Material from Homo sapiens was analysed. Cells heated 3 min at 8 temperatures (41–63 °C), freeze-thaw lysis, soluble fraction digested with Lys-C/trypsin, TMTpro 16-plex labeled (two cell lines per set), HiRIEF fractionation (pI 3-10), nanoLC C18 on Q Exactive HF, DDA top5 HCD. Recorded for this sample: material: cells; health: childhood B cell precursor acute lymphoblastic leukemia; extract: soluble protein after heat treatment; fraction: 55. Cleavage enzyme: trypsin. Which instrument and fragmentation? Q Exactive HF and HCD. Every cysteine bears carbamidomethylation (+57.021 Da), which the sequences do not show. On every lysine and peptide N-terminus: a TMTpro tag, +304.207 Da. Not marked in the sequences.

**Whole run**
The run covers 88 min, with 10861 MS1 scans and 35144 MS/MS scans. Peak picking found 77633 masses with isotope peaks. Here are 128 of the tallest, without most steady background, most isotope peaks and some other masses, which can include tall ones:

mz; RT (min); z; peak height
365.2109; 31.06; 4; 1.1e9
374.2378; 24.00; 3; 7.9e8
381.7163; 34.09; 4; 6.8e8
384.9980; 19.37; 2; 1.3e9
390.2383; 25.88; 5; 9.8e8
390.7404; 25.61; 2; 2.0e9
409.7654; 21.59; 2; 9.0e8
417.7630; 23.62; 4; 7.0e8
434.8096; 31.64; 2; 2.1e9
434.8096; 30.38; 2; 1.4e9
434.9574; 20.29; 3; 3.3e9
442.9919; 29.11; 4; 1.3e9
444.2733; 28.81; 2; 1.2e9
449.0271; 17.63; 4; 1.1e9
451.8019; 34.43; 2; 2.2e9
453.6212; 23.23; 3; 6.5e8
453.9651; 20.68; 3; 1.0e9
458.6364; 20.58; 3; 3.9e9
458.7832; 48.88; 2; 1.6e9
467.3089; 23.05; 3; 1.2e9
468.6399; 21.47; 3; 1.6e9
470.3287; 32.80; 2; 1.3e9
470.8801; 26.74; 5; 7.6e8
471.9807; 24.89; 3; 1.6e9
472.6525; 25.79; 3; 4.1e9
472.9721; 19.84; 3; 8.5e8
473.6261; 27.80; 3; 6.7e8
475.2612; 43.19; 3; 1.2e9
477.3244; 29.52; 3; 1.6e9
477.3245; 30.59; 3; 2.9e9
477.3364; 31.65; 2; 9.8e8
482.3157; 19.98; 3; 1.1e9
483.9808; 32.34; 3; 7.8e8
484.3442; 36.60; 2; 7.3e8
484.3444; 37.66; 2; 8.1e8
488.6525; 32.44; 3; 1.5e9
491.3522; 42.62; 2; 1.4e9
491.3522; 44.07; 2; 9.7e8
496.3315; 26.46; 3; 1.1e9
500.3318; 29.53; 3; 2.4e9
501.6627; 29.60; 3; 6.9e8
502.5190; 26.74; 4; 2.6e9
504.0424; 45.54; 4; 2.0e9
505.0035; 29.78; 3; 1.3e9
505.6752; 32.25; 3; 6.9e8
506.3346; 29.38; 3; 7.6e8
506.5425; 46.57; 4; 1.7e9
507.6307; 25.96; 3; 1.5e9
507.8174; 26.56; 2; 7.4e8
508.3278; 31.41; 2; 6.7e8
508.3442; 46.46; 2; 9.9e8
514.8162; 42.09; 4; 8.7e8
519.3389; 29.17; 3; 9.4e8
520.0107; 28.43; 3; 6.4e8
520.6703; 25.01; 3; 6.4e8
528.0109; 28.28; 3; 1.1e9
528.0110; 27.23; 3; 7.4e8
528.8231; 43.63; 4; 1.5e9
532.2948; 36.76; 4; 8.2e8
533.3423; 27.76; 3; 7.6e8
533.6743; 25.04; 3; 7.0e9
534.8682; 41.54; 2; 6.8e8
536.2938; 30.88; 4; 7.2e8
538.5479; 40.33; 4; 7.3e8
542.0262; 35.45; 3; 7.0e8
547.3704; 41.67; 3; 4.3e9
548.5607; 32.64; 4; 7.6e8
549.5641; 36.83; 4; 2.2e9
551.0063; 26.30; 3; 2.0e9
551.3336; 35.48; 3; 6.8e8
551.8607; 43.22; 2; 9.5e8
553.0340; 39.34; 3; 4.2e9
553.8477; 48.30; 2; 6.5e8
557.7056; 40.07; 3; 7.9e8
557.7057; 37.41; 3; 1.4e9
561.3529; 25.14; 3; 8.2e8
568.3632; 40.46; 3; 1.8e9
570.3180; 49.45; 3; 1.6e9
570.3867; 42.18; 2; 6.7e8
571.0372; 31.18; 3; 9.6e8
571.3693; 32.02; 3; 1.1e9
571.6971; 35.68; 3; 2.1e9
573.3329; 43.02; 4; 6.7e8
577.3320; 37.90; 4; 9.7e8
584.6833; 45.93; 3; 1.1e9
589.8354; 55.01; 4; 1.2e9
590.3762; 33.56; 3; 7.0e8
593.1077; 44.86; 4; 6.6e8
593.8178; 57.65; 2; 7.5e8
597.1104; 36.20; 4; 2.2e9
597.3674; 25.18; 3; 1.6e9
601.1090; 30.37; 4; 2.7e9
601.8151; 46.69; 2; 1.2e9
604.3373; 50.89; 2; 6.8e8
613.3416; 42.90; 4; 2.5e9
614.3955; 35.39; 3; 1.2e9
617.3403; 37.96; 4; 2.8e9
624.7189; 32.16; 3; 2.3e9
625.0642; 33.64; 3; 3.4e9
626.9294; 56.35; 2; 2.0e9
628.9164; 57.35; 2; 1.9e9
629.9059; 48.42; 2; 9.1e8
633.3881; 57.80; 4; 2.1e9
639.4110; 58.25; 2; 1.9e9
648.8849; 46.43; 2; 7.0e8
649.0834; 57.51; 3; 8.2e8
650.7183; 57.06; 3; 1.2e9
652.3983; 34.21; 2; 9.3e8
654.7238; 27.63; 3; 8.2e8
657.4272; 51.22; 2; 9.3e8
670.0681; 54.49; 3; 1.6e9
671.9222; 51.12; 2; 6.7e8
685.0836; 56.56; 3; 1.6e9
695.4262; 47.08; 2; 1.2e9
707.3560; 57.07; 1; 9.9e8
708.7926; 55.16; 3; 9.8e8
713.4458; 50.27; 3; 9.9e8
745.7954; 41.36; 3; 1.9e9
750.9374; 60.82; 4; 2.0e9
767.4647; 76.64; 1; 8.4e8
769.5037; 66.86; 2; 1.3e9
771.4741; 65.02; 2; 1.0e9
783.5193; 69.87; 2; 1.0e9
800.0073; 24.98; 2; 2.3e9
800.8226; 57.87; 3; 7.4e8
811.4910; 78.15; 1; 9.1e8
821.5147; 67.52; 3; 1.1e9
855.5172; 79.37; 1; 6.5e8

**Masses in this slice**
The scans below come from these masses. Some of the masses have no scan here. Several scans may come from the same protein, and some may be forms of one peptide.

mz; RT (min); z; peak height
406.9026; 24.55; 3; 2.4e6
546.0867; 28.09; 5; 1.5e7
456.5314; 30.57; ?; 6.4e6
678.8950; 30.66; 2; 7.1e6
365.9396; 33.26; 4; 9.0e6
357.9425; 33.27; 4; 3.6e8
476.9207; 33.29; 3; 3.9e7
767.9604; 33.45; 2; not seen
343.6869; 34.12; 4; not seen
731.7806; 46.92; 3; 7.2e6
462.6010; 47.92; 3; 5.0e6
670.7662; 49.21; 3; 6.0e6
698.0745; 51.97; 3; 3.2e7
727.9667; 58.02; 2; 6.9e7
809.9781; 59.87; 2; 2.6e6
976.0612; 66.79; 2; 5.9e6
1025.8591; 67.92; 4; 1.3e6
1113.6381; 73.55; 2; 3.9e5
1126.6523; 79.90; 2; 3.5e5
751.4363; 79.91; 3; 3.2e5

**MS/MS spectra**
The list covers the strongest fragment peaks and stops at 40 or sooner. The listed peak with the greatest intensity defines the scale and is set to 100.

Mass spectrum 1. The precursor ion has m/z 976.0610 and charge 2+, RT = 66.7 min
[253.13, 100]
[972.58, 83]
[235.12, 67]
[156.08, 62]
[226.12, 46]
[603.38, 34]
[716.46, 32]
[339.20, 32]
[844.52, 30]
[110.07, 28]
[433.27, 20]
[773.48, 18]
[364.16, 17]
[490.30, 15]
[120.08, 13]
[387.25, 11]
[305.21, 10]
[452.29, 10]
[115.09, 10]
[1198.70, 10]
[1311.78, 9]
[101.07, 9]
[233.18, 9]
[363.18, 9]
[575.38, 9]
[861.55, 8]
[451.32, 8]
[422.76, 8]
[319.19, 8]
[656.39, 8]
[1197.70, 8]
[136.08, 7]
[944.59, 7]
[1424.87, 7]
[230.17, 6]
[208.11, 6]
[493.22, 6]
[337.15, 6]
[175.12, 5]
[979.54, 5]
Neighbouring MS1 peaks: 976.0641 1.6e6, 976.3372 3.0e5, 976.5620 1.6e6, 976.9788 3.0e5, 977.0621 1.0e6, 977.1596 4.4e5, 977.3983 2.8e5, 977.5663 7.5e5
Best candidate: QGILGAQPQLIFQPH (0.99)
Interpreted peaks:
Q immonium: 101.07
H immonium: 110.07
F immonium: 120.08
y1: 156.08
QP internal: 226.12
y2-H2O: 235.12
y2: 253.13
cleaved tag: 305.21
PQL internal: 339.20
y3-H2O: 363.18
y3-NH3: 364.16
b1: 433.27
PQLI internal: 452.29
b2: 490.30
a3: 575.38
b3: 603.38
b4: 716.46
b5: 773.48
b6: 844.52
a7: 944.59
b7: 972.58
y8: 979.54
b9: 1197.70
b9 isotope: 1198.70

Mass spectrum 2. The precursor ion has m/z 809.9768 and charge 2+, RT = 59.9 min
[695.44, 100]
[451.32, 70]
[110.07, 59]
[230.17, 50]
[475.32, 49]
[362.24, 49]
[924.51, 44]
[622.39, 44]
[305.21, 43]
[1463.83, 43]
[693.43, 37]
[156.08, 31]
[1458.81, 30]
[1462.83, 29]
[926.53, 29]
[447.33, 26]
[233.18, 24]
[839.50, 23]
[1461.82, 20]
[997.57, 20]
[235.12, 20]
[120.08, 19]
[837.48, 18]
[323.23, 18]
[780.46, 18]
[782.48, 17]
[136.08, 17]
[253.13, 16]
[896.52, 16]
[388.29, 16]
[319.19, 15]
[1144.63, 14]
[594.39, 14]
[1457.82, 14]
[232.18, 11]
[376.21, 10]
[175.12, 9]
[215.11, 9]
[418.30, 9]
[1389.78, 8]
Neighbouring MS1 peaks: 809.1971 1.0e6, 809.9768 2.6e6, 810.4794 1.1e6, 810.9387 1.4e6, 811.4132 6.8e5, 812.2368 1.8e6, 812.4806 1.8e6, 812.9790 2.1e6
Best candidate: GIFASGSPFK (0.99)
Interpreted peaks:
F immonium: 120.08
cleaved tag: 305.21
b1: 362.24
a2: 447.33
y1: 451.32
b2: 475.32
a3: 594.39
b3: 622.39
b4: 693.43
y3: 695.44
b5: 780.46
y4: 782.48
b6: 837.48
y5: 839.50
a7: 896.52
b7: 924.51
y6: 926.53
y7: 997.57
y8: 1144.63

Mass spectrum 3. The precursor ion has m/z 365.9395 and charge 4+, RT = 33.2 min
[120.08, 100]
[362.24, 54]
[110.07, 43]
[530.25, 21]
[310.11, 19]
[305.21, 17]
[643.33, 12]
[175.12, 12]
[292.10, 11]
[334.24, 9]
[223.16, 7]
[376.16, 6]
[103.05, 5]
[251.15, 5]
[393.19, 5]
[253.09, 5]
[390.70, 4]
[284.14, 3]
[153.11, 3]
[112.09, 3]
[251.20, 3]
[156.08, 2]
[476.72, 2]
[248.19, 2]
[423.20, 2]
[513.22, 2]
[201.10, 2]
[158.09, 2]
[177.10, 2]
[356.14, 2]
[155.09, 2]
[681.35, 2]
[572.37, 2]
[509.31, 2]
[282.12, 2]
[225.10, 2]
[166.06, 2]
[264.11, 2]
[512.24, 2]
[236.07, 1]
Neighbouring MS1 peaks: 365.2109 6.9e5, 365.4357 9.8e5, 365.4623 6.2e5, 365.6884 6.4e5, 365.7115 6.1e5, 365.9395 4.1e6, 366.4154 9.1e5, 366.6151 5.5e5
Best candidate: GFGDHIHW[Dioxidation]R (0.90)
Interpreted peaks:
H immonium: 110.07
R-NH3 immonium: 112.09
F immonium: 120.08
y1-NH3: 158.09
y1: 175.12
HI-CO internal: 223.16
DH-CO internal: 225.10
HI internal: 251.15
DH internal: 253.09
cleaved tag: 305.21
GDH internal: 310.11
a1: 334.24
HW[Dioxidation] internal: 356.14
b1: 362.24
y2-NH3: 376.16
y5^2: 390.70
y2: 393.19
GDHI internal: 423.20
y7^2: 476.72
b2: 509.31
y3-H2O: 512.24
y3-NH3: 513.22
y3: 530.25
y4: 643.33
b4: 681.35

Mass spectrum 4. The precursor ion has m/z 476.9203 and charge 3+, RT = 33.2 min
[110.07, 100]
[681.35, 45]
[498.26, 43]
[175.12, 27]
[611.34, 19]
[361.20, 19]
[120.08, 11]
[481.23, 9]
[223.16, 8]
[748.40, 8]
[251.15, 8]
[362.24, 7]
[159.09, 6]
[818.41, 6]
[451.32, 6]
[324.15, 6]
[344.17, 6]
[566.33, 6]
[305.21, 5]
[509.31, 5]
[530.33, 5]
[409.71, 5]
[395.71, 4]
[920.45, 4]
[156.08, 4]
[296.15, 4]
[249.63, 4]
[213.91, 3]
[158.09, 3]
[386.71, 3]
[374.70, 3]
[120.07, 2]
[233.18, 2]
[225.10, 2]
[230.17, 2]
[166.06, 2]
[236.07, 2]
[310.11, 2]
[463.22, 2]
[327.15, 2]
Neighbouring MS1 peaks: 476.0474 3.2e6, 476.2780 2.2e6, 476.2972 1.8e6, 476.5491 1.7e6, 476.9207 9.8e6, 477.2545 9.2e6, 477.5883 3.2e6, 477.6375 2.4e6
Compared with scan 3, this peptide measures about 31.99 Da lighter. Recurring here: scan 3's b1, b2, b4 and y1. Shifted by that mass, divided by the ion's charge: that scan's y2 to 361.20, y3 to 498.26, y4 to 611.34, y5^2 to 374.70.
Best candidate: GFGDHIHWR (0.99)
Interpreted peaks:
H immonium: 110.07
F immonium: 120.08
y1-NH3: 158.09
W immonium: 159.09
y1: 175.12
HI-CO internal: 223.16
y3^2: 249.63
HI internal: 251.15
HW-CO internal: 296.15
cleaved tag: 305.21
GDH internal: 310.11
HW internal: 324.15
y2-NH3: 344.17
y2: 361.20
b1: 362.24
y5^2: 374.70
b5^2: 409.71
y3-NH3: 481.23
y3: 498.26
b2: 509.31
b3: 566.33
y4: 611.34
b4: 681.35
y5: 748.40
b5: 818.41
y7: 920.45

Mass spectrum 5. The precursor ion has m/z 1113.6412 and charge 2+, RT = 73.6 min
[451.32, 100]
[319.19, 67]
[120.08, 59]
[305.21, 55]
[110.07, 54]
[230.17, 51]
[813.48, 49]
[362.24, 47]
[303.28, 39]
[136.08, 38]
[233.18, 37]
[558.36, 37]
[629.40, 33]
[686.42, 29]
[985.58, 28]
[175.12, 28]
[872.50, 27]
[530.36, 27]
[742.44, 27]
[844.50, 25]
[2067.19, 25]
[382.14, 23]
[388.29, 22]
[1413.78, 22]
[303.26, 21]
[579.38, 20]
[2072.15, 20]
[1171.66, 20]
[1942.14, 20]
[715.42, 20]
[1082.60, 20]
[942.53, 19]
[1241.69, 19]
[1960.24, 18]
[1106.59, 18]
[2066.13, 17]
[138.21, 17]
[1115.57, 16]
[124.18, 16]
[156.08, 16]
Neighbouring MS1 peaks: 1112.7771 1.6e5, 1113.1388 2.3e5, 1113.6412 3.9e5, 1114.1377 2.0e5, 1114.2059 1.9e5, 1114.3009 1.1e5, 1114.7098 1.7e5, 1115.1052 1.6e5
Best candidate: GPVAGWINALEAYQK as its M+1 isotope (0.60); or GPVAGWIN[Deamidated]ALEAYQK (0.40)
The 1 Da shift has two readings: isotope or deamidation.
Interpreted peaks (best match):
Y immonium: 136.08
cleaved tag: 305.21
b1: 362.24
y1: 451.32
a3: 530.36
b3: 558.36
y2: 579.38
b4: 629.40
b5: 686.42
y3: 742.44
y4: 813.48
a6: 844.50
b6: 872.50
b7: 985.58
b8-NH3: 1082.60

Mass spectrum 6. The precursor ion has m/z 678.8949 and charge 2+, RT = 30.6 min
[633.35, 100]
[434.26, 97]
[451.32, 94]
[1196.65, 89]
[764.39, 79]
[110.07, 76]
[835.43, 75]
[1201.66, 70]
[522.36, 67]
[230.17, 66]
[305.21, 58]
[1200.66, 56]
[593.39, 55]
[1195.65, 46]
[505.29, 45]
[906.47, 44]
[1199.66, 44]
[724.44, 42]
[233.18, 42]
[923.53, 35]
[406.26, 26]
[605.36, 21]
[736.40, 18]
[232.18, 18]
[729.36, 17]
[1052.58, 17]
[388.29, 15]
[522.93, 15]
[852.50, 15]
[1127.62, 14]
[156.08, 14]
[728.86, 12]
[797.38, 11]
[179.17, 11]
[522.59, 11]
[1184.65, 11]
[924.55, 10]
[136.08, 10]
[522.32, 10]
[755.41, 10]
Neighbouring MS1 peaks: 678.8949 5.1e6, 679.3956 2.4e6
Best candidate: EAQMAAK (0.99)
Interpreted peaks:
cleaved tag: 305.21
a1: 406.26
b1: 434.26
y1: 451.32
b2: 505.29
y2: 522.36
y3: 593.39
a3: 605.36
b3: 633.35
y4: 724.44
a4: 736.40
b4: 764.39
b5: 835.43
y5: 852.50
b6: 906.47
y6: 923.53

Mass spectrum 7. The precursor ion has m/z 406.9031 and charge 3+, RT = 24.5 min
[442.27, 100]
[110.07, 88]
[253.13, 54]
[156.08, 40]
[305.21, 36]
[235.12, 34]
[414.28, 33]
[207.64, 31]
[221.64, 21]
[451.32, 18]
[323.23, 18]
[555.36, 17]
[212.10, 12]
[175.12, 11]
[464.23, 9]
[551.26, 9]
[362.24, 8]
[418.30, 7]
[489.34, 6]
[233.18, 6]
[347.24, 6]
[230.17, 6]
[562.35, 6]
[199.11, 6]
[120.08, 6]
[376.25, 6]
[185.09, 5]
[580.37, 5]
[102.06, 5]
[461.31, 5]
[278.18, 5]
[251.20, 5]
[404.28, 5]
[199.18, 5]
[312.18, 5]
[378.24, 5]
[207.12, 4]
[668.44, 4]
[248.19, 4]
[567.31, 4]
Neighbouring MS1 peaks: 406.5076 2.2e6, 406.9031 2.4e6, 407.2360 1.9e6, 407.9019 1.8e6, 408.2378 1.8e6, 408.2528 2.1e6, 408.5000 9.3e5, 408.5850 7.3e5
Best candidate: HIISPNPH (0.99)
Interpreted peaks:
H immonium: 110.07
y1: 156.08
SP internal: 185.09
PN internal: 212.10
b1^2: 221.64
y2-H2O: 235.12
y2: 253.13
b2^2: 278.18
cleaved tag: 305.21
b4^2: 378.24
a1: 414.28
b1: 442.27
y4: 464.23
y5: 551.26
b2: 555.36
b3: 668.44

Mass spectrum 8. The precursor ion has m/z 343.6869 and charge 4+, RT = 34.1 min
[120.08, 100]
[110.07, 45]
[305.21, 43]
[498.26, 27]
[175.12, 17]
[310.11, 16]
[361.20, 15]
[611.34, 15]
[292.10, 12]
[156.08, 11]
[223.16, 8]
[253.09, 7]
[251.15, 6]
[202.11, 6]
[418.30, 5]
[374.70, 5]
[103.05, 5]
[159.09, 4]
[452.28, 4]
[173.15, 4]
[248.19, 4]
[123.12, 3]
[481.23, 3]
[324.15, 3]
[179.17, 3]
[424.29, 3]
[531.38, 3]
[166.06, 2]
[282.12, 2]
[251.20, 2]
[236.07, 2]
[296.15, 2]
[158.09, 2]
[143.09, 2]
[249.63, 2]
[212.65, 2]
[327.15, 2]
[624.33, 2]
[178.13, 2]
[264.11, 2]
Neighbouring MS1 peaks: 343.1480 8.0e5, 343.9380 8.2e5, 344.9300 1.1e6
Against scan 4, this peptide measures about 57.02 Da lighter. Recurring here: that scan's y1, y2, y3, y3^2, y4 and y5^2. Shifted by that mass: that scan's b2 to 452.28 (b1 here), b4 to 624.33 (b3 here).
Best candidate: FGDHIHWR (0.99)
Interpreted peaks:
H immonium: 110.07
F immonium: 120.08
y1-NH3: 158.09
W immonium: 159.09
y1: 175.12
HI-CO internal: 223.16
y3^2: 249.63
HI internal: 251.15
DH internal: 253.09
HW-CO internal: 296.15
cleaved tag: 305.21
GDH internal: 310.11
HW internal: 324.15
y2: 361.20
y5^2: 374.70
a1: 424.29
b1: 452.28
y3-NH3: 481.23
y3: 498.26
y4: 611.34
b3: 624.33

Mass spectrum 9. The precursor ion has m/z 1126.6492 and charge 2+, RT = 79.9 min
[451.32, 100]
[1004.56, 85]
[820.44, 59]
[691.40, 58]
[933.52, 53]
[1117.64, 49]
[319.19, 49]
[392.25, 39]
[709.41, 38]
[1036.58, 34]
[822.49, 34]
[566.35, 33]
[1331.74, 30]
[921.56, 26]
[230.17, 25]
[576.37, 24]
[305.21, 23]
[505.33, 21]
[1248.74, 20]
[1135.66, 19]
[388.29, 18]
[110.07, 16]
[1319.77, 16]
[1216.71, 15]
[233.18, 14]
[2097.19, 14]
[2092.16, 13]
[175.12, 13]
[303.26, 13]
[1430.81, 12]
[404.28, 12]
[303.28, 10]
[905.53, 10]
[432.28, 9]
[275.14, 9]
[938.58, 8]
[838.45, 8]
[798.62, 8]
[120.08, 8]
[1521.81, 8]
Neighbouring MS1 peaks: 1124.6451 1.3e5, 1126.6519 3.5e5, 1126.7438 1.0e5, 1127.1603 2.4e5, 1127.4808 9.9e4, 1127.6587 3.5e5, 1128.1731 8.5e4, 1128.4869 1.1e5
Best candidate: SLADELALVDVLE[Methyl]DK (0.90)
Interpreted peaks:
cleaved tag: 305.21
b1: 392.25
y1: 451.32
b2: 505.33
y2: 566.35
b3: 576.37
b4: 691.40
y3: 709.41
b5: 820.44
y4: 822.49
a6: 905.53
y5: 921.56
b6: 933.52
b7: 1004.56
y6: 1036.58
b8: 1117.64
y7: 1135.66
b9: 1216.71
y8: 1248.74
y9: 1319.77
b10: 1331.74
b11: 1430.81

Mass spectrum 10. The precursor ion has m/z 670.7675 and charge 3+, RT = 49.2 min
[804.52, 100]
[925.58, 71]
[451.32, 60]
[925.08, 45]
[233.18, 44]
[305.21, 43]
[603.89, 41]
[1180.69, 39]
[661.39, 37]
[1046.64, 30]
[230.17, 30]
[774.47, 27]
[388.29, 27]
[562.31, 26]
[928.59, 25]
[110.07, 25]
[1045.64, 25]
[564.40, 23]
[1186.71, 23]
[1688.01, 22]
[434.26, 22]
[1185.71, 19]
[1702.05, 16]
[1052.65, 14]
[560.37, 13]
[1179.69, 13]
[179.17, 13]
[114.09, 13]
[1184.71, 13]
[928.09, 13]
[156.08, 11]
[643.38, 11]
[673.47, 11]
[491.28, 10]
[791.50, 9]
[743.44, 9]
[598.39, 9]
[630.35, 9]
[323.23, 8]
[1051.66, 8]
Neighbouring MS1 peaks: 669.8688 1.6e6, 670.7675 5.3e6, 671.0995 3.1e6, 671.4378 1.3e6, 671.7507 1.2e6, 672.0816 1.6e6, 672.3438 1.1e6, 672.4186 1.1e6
Best candidate: EGAVLKPE[Methyl]LK (0.90)
Interpreted peaks:
cleaved tag: 305.21
b1: 434.26
y1: 451.32
b2: 491.28
b3: 562.31
y2: 564.40
b6^2: 603.89
b4-H2O: 643.38
b4: 661.39
b5: 774.47
y4: 804.52

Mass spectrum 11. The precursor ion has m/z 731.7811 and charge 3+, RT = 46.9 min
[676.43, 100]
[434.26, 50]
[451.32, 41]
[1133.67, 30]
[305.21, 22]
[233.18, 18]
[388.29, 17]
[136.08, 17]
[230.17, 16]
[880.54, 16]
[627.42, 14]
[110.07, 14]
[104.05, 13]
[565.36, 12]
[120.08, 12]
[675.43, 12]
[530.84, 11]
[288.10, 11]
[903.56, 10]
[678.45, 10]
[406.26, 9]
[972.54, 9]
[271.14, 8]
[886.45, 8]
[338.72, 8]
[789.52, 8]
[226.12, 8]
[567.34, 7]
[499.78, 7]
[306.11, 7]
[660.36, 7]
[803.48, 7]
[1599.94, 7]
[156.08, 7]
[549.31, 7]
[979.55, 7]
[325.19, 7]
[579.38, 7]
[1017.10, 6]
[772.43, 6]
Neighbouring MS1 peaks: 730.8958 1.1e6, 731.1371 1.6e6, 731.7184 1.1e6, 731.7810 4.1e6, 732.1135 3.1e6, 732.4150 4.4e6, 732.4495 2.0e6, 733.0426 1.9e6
Best candidate: EPPKPPLNNFK (0.90)
Interpreted peaks:
F immonium: 120.08
cleaved tag: 305.21
PLN internal: 325.19
a1: 406.26
b1: 434.26
y1: 451.32
b4^2: 530.84
y7^2: 567.34
PPK internal: 627.42
b7-H2O^2: 675.43
y10^2: 880.54
y7: 1133.67

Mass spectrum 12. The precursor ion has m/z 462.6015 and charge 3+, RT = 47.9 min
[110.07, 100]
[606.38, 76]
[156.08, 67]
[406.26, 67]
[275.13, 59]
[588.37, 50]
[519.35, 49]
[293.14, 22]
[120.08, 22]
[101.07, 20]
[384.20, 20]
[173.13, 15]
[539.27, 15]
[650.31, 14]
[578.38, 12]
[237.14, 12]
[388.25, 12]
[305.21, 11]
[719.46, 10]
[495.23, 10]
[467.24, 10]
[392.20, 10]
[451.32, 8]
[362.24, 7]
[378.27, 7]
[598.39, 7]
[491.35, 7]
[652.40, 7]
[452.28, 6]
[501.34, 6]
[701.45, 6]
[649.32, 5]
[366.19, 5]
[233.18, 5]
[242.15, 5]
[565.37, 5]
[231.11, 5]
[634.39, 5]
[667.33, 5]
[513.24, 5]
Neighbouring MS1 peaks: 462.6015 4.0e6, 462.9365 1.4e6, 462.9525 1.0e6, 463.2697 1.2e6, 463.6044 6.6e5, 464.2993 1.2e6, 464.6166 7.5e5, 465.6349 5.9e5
Best candidate: TLSLQFVHH (0.99)
Interpreted peaks:
Q immonium: 101.07
H immonium: 110.07
F immonium: 120.08
y1: 156.08
VH internal: 237.14
LQ internal: 242.15
y2-H2O: 275.13
y2: 293.14
cleaved tag: 305.21
a1: 378.27
FVH internal: 384.20
y3: 392.20
b1: 406.26
a2: 491.35
b2-H2O: 501.34
b2: 519.35
y4: 539.27
a3: 578.38
b3-H2O: 588.37
b3: 606.38
y5-NH3: 650.31
y5: 667.33
b4-H2O: 701.45
b4: 719.46

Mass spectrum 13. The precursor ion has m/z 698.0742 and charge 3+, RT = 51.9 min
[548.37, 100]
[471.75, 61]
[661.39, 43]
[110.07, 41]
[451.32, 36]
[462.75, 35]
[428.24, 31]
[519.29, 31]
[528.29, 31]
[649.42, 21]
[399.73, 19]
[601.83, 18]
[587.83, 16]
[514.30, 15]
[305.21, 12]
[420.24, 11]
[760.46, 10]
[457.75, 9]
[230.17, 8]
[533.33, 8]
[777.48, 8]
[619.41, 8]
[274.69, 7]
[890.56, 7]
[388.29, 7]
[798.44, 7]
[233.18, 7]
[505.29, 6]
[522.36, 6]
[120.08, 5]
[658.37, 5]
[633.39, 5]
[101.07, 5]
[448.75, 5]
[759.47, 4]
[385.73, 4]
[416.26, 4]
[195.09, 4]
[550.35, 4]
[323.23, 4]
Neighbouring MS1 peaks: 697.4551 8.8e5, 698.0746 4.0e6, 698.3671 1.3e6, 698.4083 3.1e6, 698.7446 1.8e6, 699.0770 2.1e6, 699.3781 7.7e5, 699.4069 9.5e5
Best candidate: DLQHGSLFLQTPK (0.99)
Interpreted peaks:
Q immonium: 101.07
H immonium: 110.07
F immonium: 120.08
HG internal: 195.09
y2^2: 274.69
cleaved tag: 305.21
b4^2: 399.73
b1: 420.24
b5^2: 428.24
y1: 451.32
b6-H2O^2: 462.75
b6^2: 471.75
b7-H2O^2: 519.29
b7^2: 528.29
b2: 533.33
y2: 548.37
b8^2: 601.83
a3: 633.39
y3: 649.42
b9^2: 658.37
b3: 661.39
y4-H2O: 759.47
y4-NH3: 760.46
y4: 777.48
b4: 798.44
y5: 890.56

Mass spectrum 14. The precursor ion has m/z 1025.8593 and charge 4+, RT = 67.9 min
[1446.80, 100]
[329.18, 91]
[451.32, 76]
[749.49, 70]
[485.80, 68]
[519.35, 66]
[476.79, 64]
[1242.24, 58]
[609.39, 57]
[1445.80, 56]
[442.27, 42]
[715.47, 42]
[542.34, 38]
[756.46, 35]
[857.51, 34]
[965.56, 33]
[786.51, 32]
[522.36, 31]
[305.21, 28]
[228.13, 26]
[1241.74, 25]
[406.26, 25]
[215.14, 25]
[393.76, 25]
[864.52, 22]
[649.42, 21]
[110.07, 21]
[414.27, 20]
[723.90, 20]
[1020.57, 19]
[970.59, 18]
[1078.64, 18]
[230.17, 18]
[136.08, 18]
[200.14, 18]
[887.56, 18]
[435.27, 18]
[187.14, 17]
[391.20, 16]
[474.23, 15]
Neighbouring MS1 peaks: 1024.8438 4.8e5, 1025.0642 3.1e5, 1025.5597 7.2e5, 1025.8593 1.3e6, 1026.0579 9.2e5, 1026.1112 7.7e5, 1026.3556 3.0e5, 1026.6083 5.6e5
Best candidate: TIPVATTLSSLGATPGGKPTAIHQLLTN[Deamidated]GGLAK as its M+1 isotope (0.90)
Interpreted peaks:
H immonium: 110.07
GGL internal: 228.13
cleaved tag: 305.21
SLGA internal: 329.18
b1: 406.26
y1: 451.32
b2: 519.35
y2: 522.36
b4: 715.47
y5: 749.49
b5: 786.51
y6: 864.52
b6: 887.56
y7: 965.56
b7-H2O: 970.59
y8: 1078.64
y19^2: 1241.74
y19^2 isotope: 1242.24

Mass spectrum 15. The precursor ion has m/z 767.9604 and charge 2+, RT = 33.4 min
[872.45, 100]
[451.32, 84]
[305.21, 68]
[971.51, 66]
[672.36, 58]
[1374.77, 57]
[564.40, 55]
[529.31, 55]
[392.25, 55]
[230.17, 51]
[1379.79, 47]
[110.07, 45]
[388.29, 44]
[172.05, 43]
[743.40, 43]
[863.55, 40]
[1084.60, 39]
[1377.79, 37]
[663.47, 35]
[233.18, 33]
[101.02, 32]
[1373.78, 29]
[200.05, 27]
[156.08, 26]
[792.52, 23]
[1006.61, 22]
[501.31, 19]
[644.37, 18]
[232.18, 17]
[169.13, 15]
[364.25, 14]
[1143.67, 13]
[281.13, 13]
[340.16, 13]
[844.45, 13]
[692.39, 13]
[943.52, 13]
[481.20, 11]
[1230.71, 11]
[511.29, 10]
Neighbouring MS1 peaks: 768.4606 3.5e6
Best candidate: SHE[Methyl]AEVLK (0.90)
Interpreted peaks:
H immonium: 110.07
HE[Methyl] internal: 281.13
cleaved tag: 305.21
a1: 364.25
b1: 392.25
y1: 451.32
HE[Methyl]AE internal: 481.20
a2: 501.31
b2-H2O: 511.29
b2: 529.31
y2: 564.40
a3: 644.37
y3: 663.47
b3: 672.36
b4: 743.40
y4: 792.52
a5: 844.45
y5: 863.55
b5: 872.45
a6: 943.52
b6: 971.51
y6: 1006.61
b7: 1084.60
y7: 1143.67

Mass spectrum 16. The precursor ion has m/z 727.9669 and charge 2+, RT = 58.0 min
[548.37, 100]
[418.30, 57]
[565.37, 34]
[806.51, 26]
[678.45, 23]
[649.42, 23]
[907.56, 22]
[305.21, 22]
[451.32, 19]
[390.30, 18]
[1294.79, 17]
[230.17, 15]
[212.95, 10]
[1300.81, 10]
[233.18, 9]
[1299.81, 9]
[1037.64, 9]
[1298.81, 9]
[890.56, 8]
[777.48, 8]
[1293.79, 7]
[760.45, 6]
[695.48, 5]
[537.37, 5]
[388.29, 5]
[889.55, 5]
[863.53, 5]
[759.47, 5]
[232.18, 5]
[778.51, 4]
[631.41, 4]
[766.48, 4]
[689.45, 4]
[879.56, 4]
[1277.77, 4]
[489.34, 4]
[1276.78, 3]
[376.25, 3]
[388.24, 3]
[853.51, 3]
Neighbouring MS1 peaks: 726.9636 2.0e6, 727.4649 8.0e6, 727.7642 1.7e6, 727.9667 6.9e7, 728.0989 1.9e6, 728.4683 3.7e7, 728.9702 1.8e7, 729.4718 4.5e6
Against scan 13, the neutral mass is about 637.28 Da lighter. The peaks in common include scan 13's y1, y2, y3, y4 and y5.
Best candidate: LFLQTPK (0.99)
Interpreted peaks:
cleaved tag: 305.21
a1: 390.30
b1: 418.30
y1: 451.32
a2: 537.37
y2: 548.37
b2: 565.37
y3-H2O: 631.41
y3: 649.42
b3: 678.45
y4-H2O: 759.47
y4-NH3: 760.45
y4: 777.48
a4: 778.51
b4: 806.51
a5: 879.56
b5-H2O: 889.55
y5: 890.56
b5: 907.56
y6: 1037.64

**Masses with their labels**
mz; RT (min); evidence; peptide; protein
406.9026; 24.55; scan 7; HIISPNPH; ECPAS
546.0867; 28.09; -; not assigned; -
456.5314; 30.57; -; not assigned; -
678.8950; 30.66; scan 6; EAQMAAK; STMN1
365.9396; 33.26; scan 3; GFGDHIHW[Dioxidation]R; TXNDC12
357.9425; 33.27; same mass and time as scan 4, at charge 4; GFGDHIHWR; TXNDC12
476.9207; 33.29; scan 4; GFGDHIHWR; TXNDC12
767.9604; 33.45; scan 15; SHE[Methyl]AEVLK; STMN1
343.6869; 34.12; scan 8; FGDHIHWR; TXNDC12
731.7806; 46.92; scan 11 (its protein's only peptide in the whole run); EPPKPPLNNFK; SCML2 (rests on one peptide)
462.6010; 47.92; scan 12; TLSLQFVHH; ECPAS
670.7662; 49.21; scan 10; EGAVLKPE[Methyl]LK; ECPAS
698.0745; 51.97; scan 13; DLQHGSLFLQTPK; LDHB
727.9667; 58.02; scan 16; LFLQTPK; LDHB
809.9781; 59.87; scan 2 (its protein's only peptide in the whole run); GIFASGSPFK; ME3 (rests on one peptide)
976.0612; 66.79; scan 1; QGILGAQPQLIFQPH; CCAR2
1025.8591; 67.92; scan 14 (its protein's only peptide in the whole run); TIPVATTLSSLGATPGGKPTAIHQLLTN[Deamidated]GGLAK as its M+1 isotope; KANSL3 (rests on one peptide)
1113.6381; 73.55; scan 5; GPVAGWINALEAYQK as its M+1 isotope (uncertain); CNDP2
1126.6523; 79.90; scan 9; SLADELALVDVLE[Methyl]DK; LDHB
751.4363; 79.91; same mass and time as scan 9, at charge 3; SLADELALVDVLE[Methyl]DK; LDHB

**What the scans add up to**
- Scans 3, 4 and 8: 2 peptides of Thioredoxin domain-containing protein 12 (TXNDC12, O95881). These scans cover residues 33-41 of its 172 residues.
- Scans 6 and 15: 2 peptides of Stathmin (STMN1, P16949). These scans cover residues 63-70 and 113-119 of its 149 residues.
- Scans 7, 10 and 12: 3 peptides of Proteasome adapter and scaffold protein ECM29 (ECPAS, Q5VYK3). These scans cover residues 316-325, 373-381 and 950-957 of its 1845 residues.
- Scans 9, 13 and 16: 3 peptides of L-lactate dehydrogenase B chain (LDHB, P07195). These scans cover residues 44-58 and 65-77 of its 334 residues.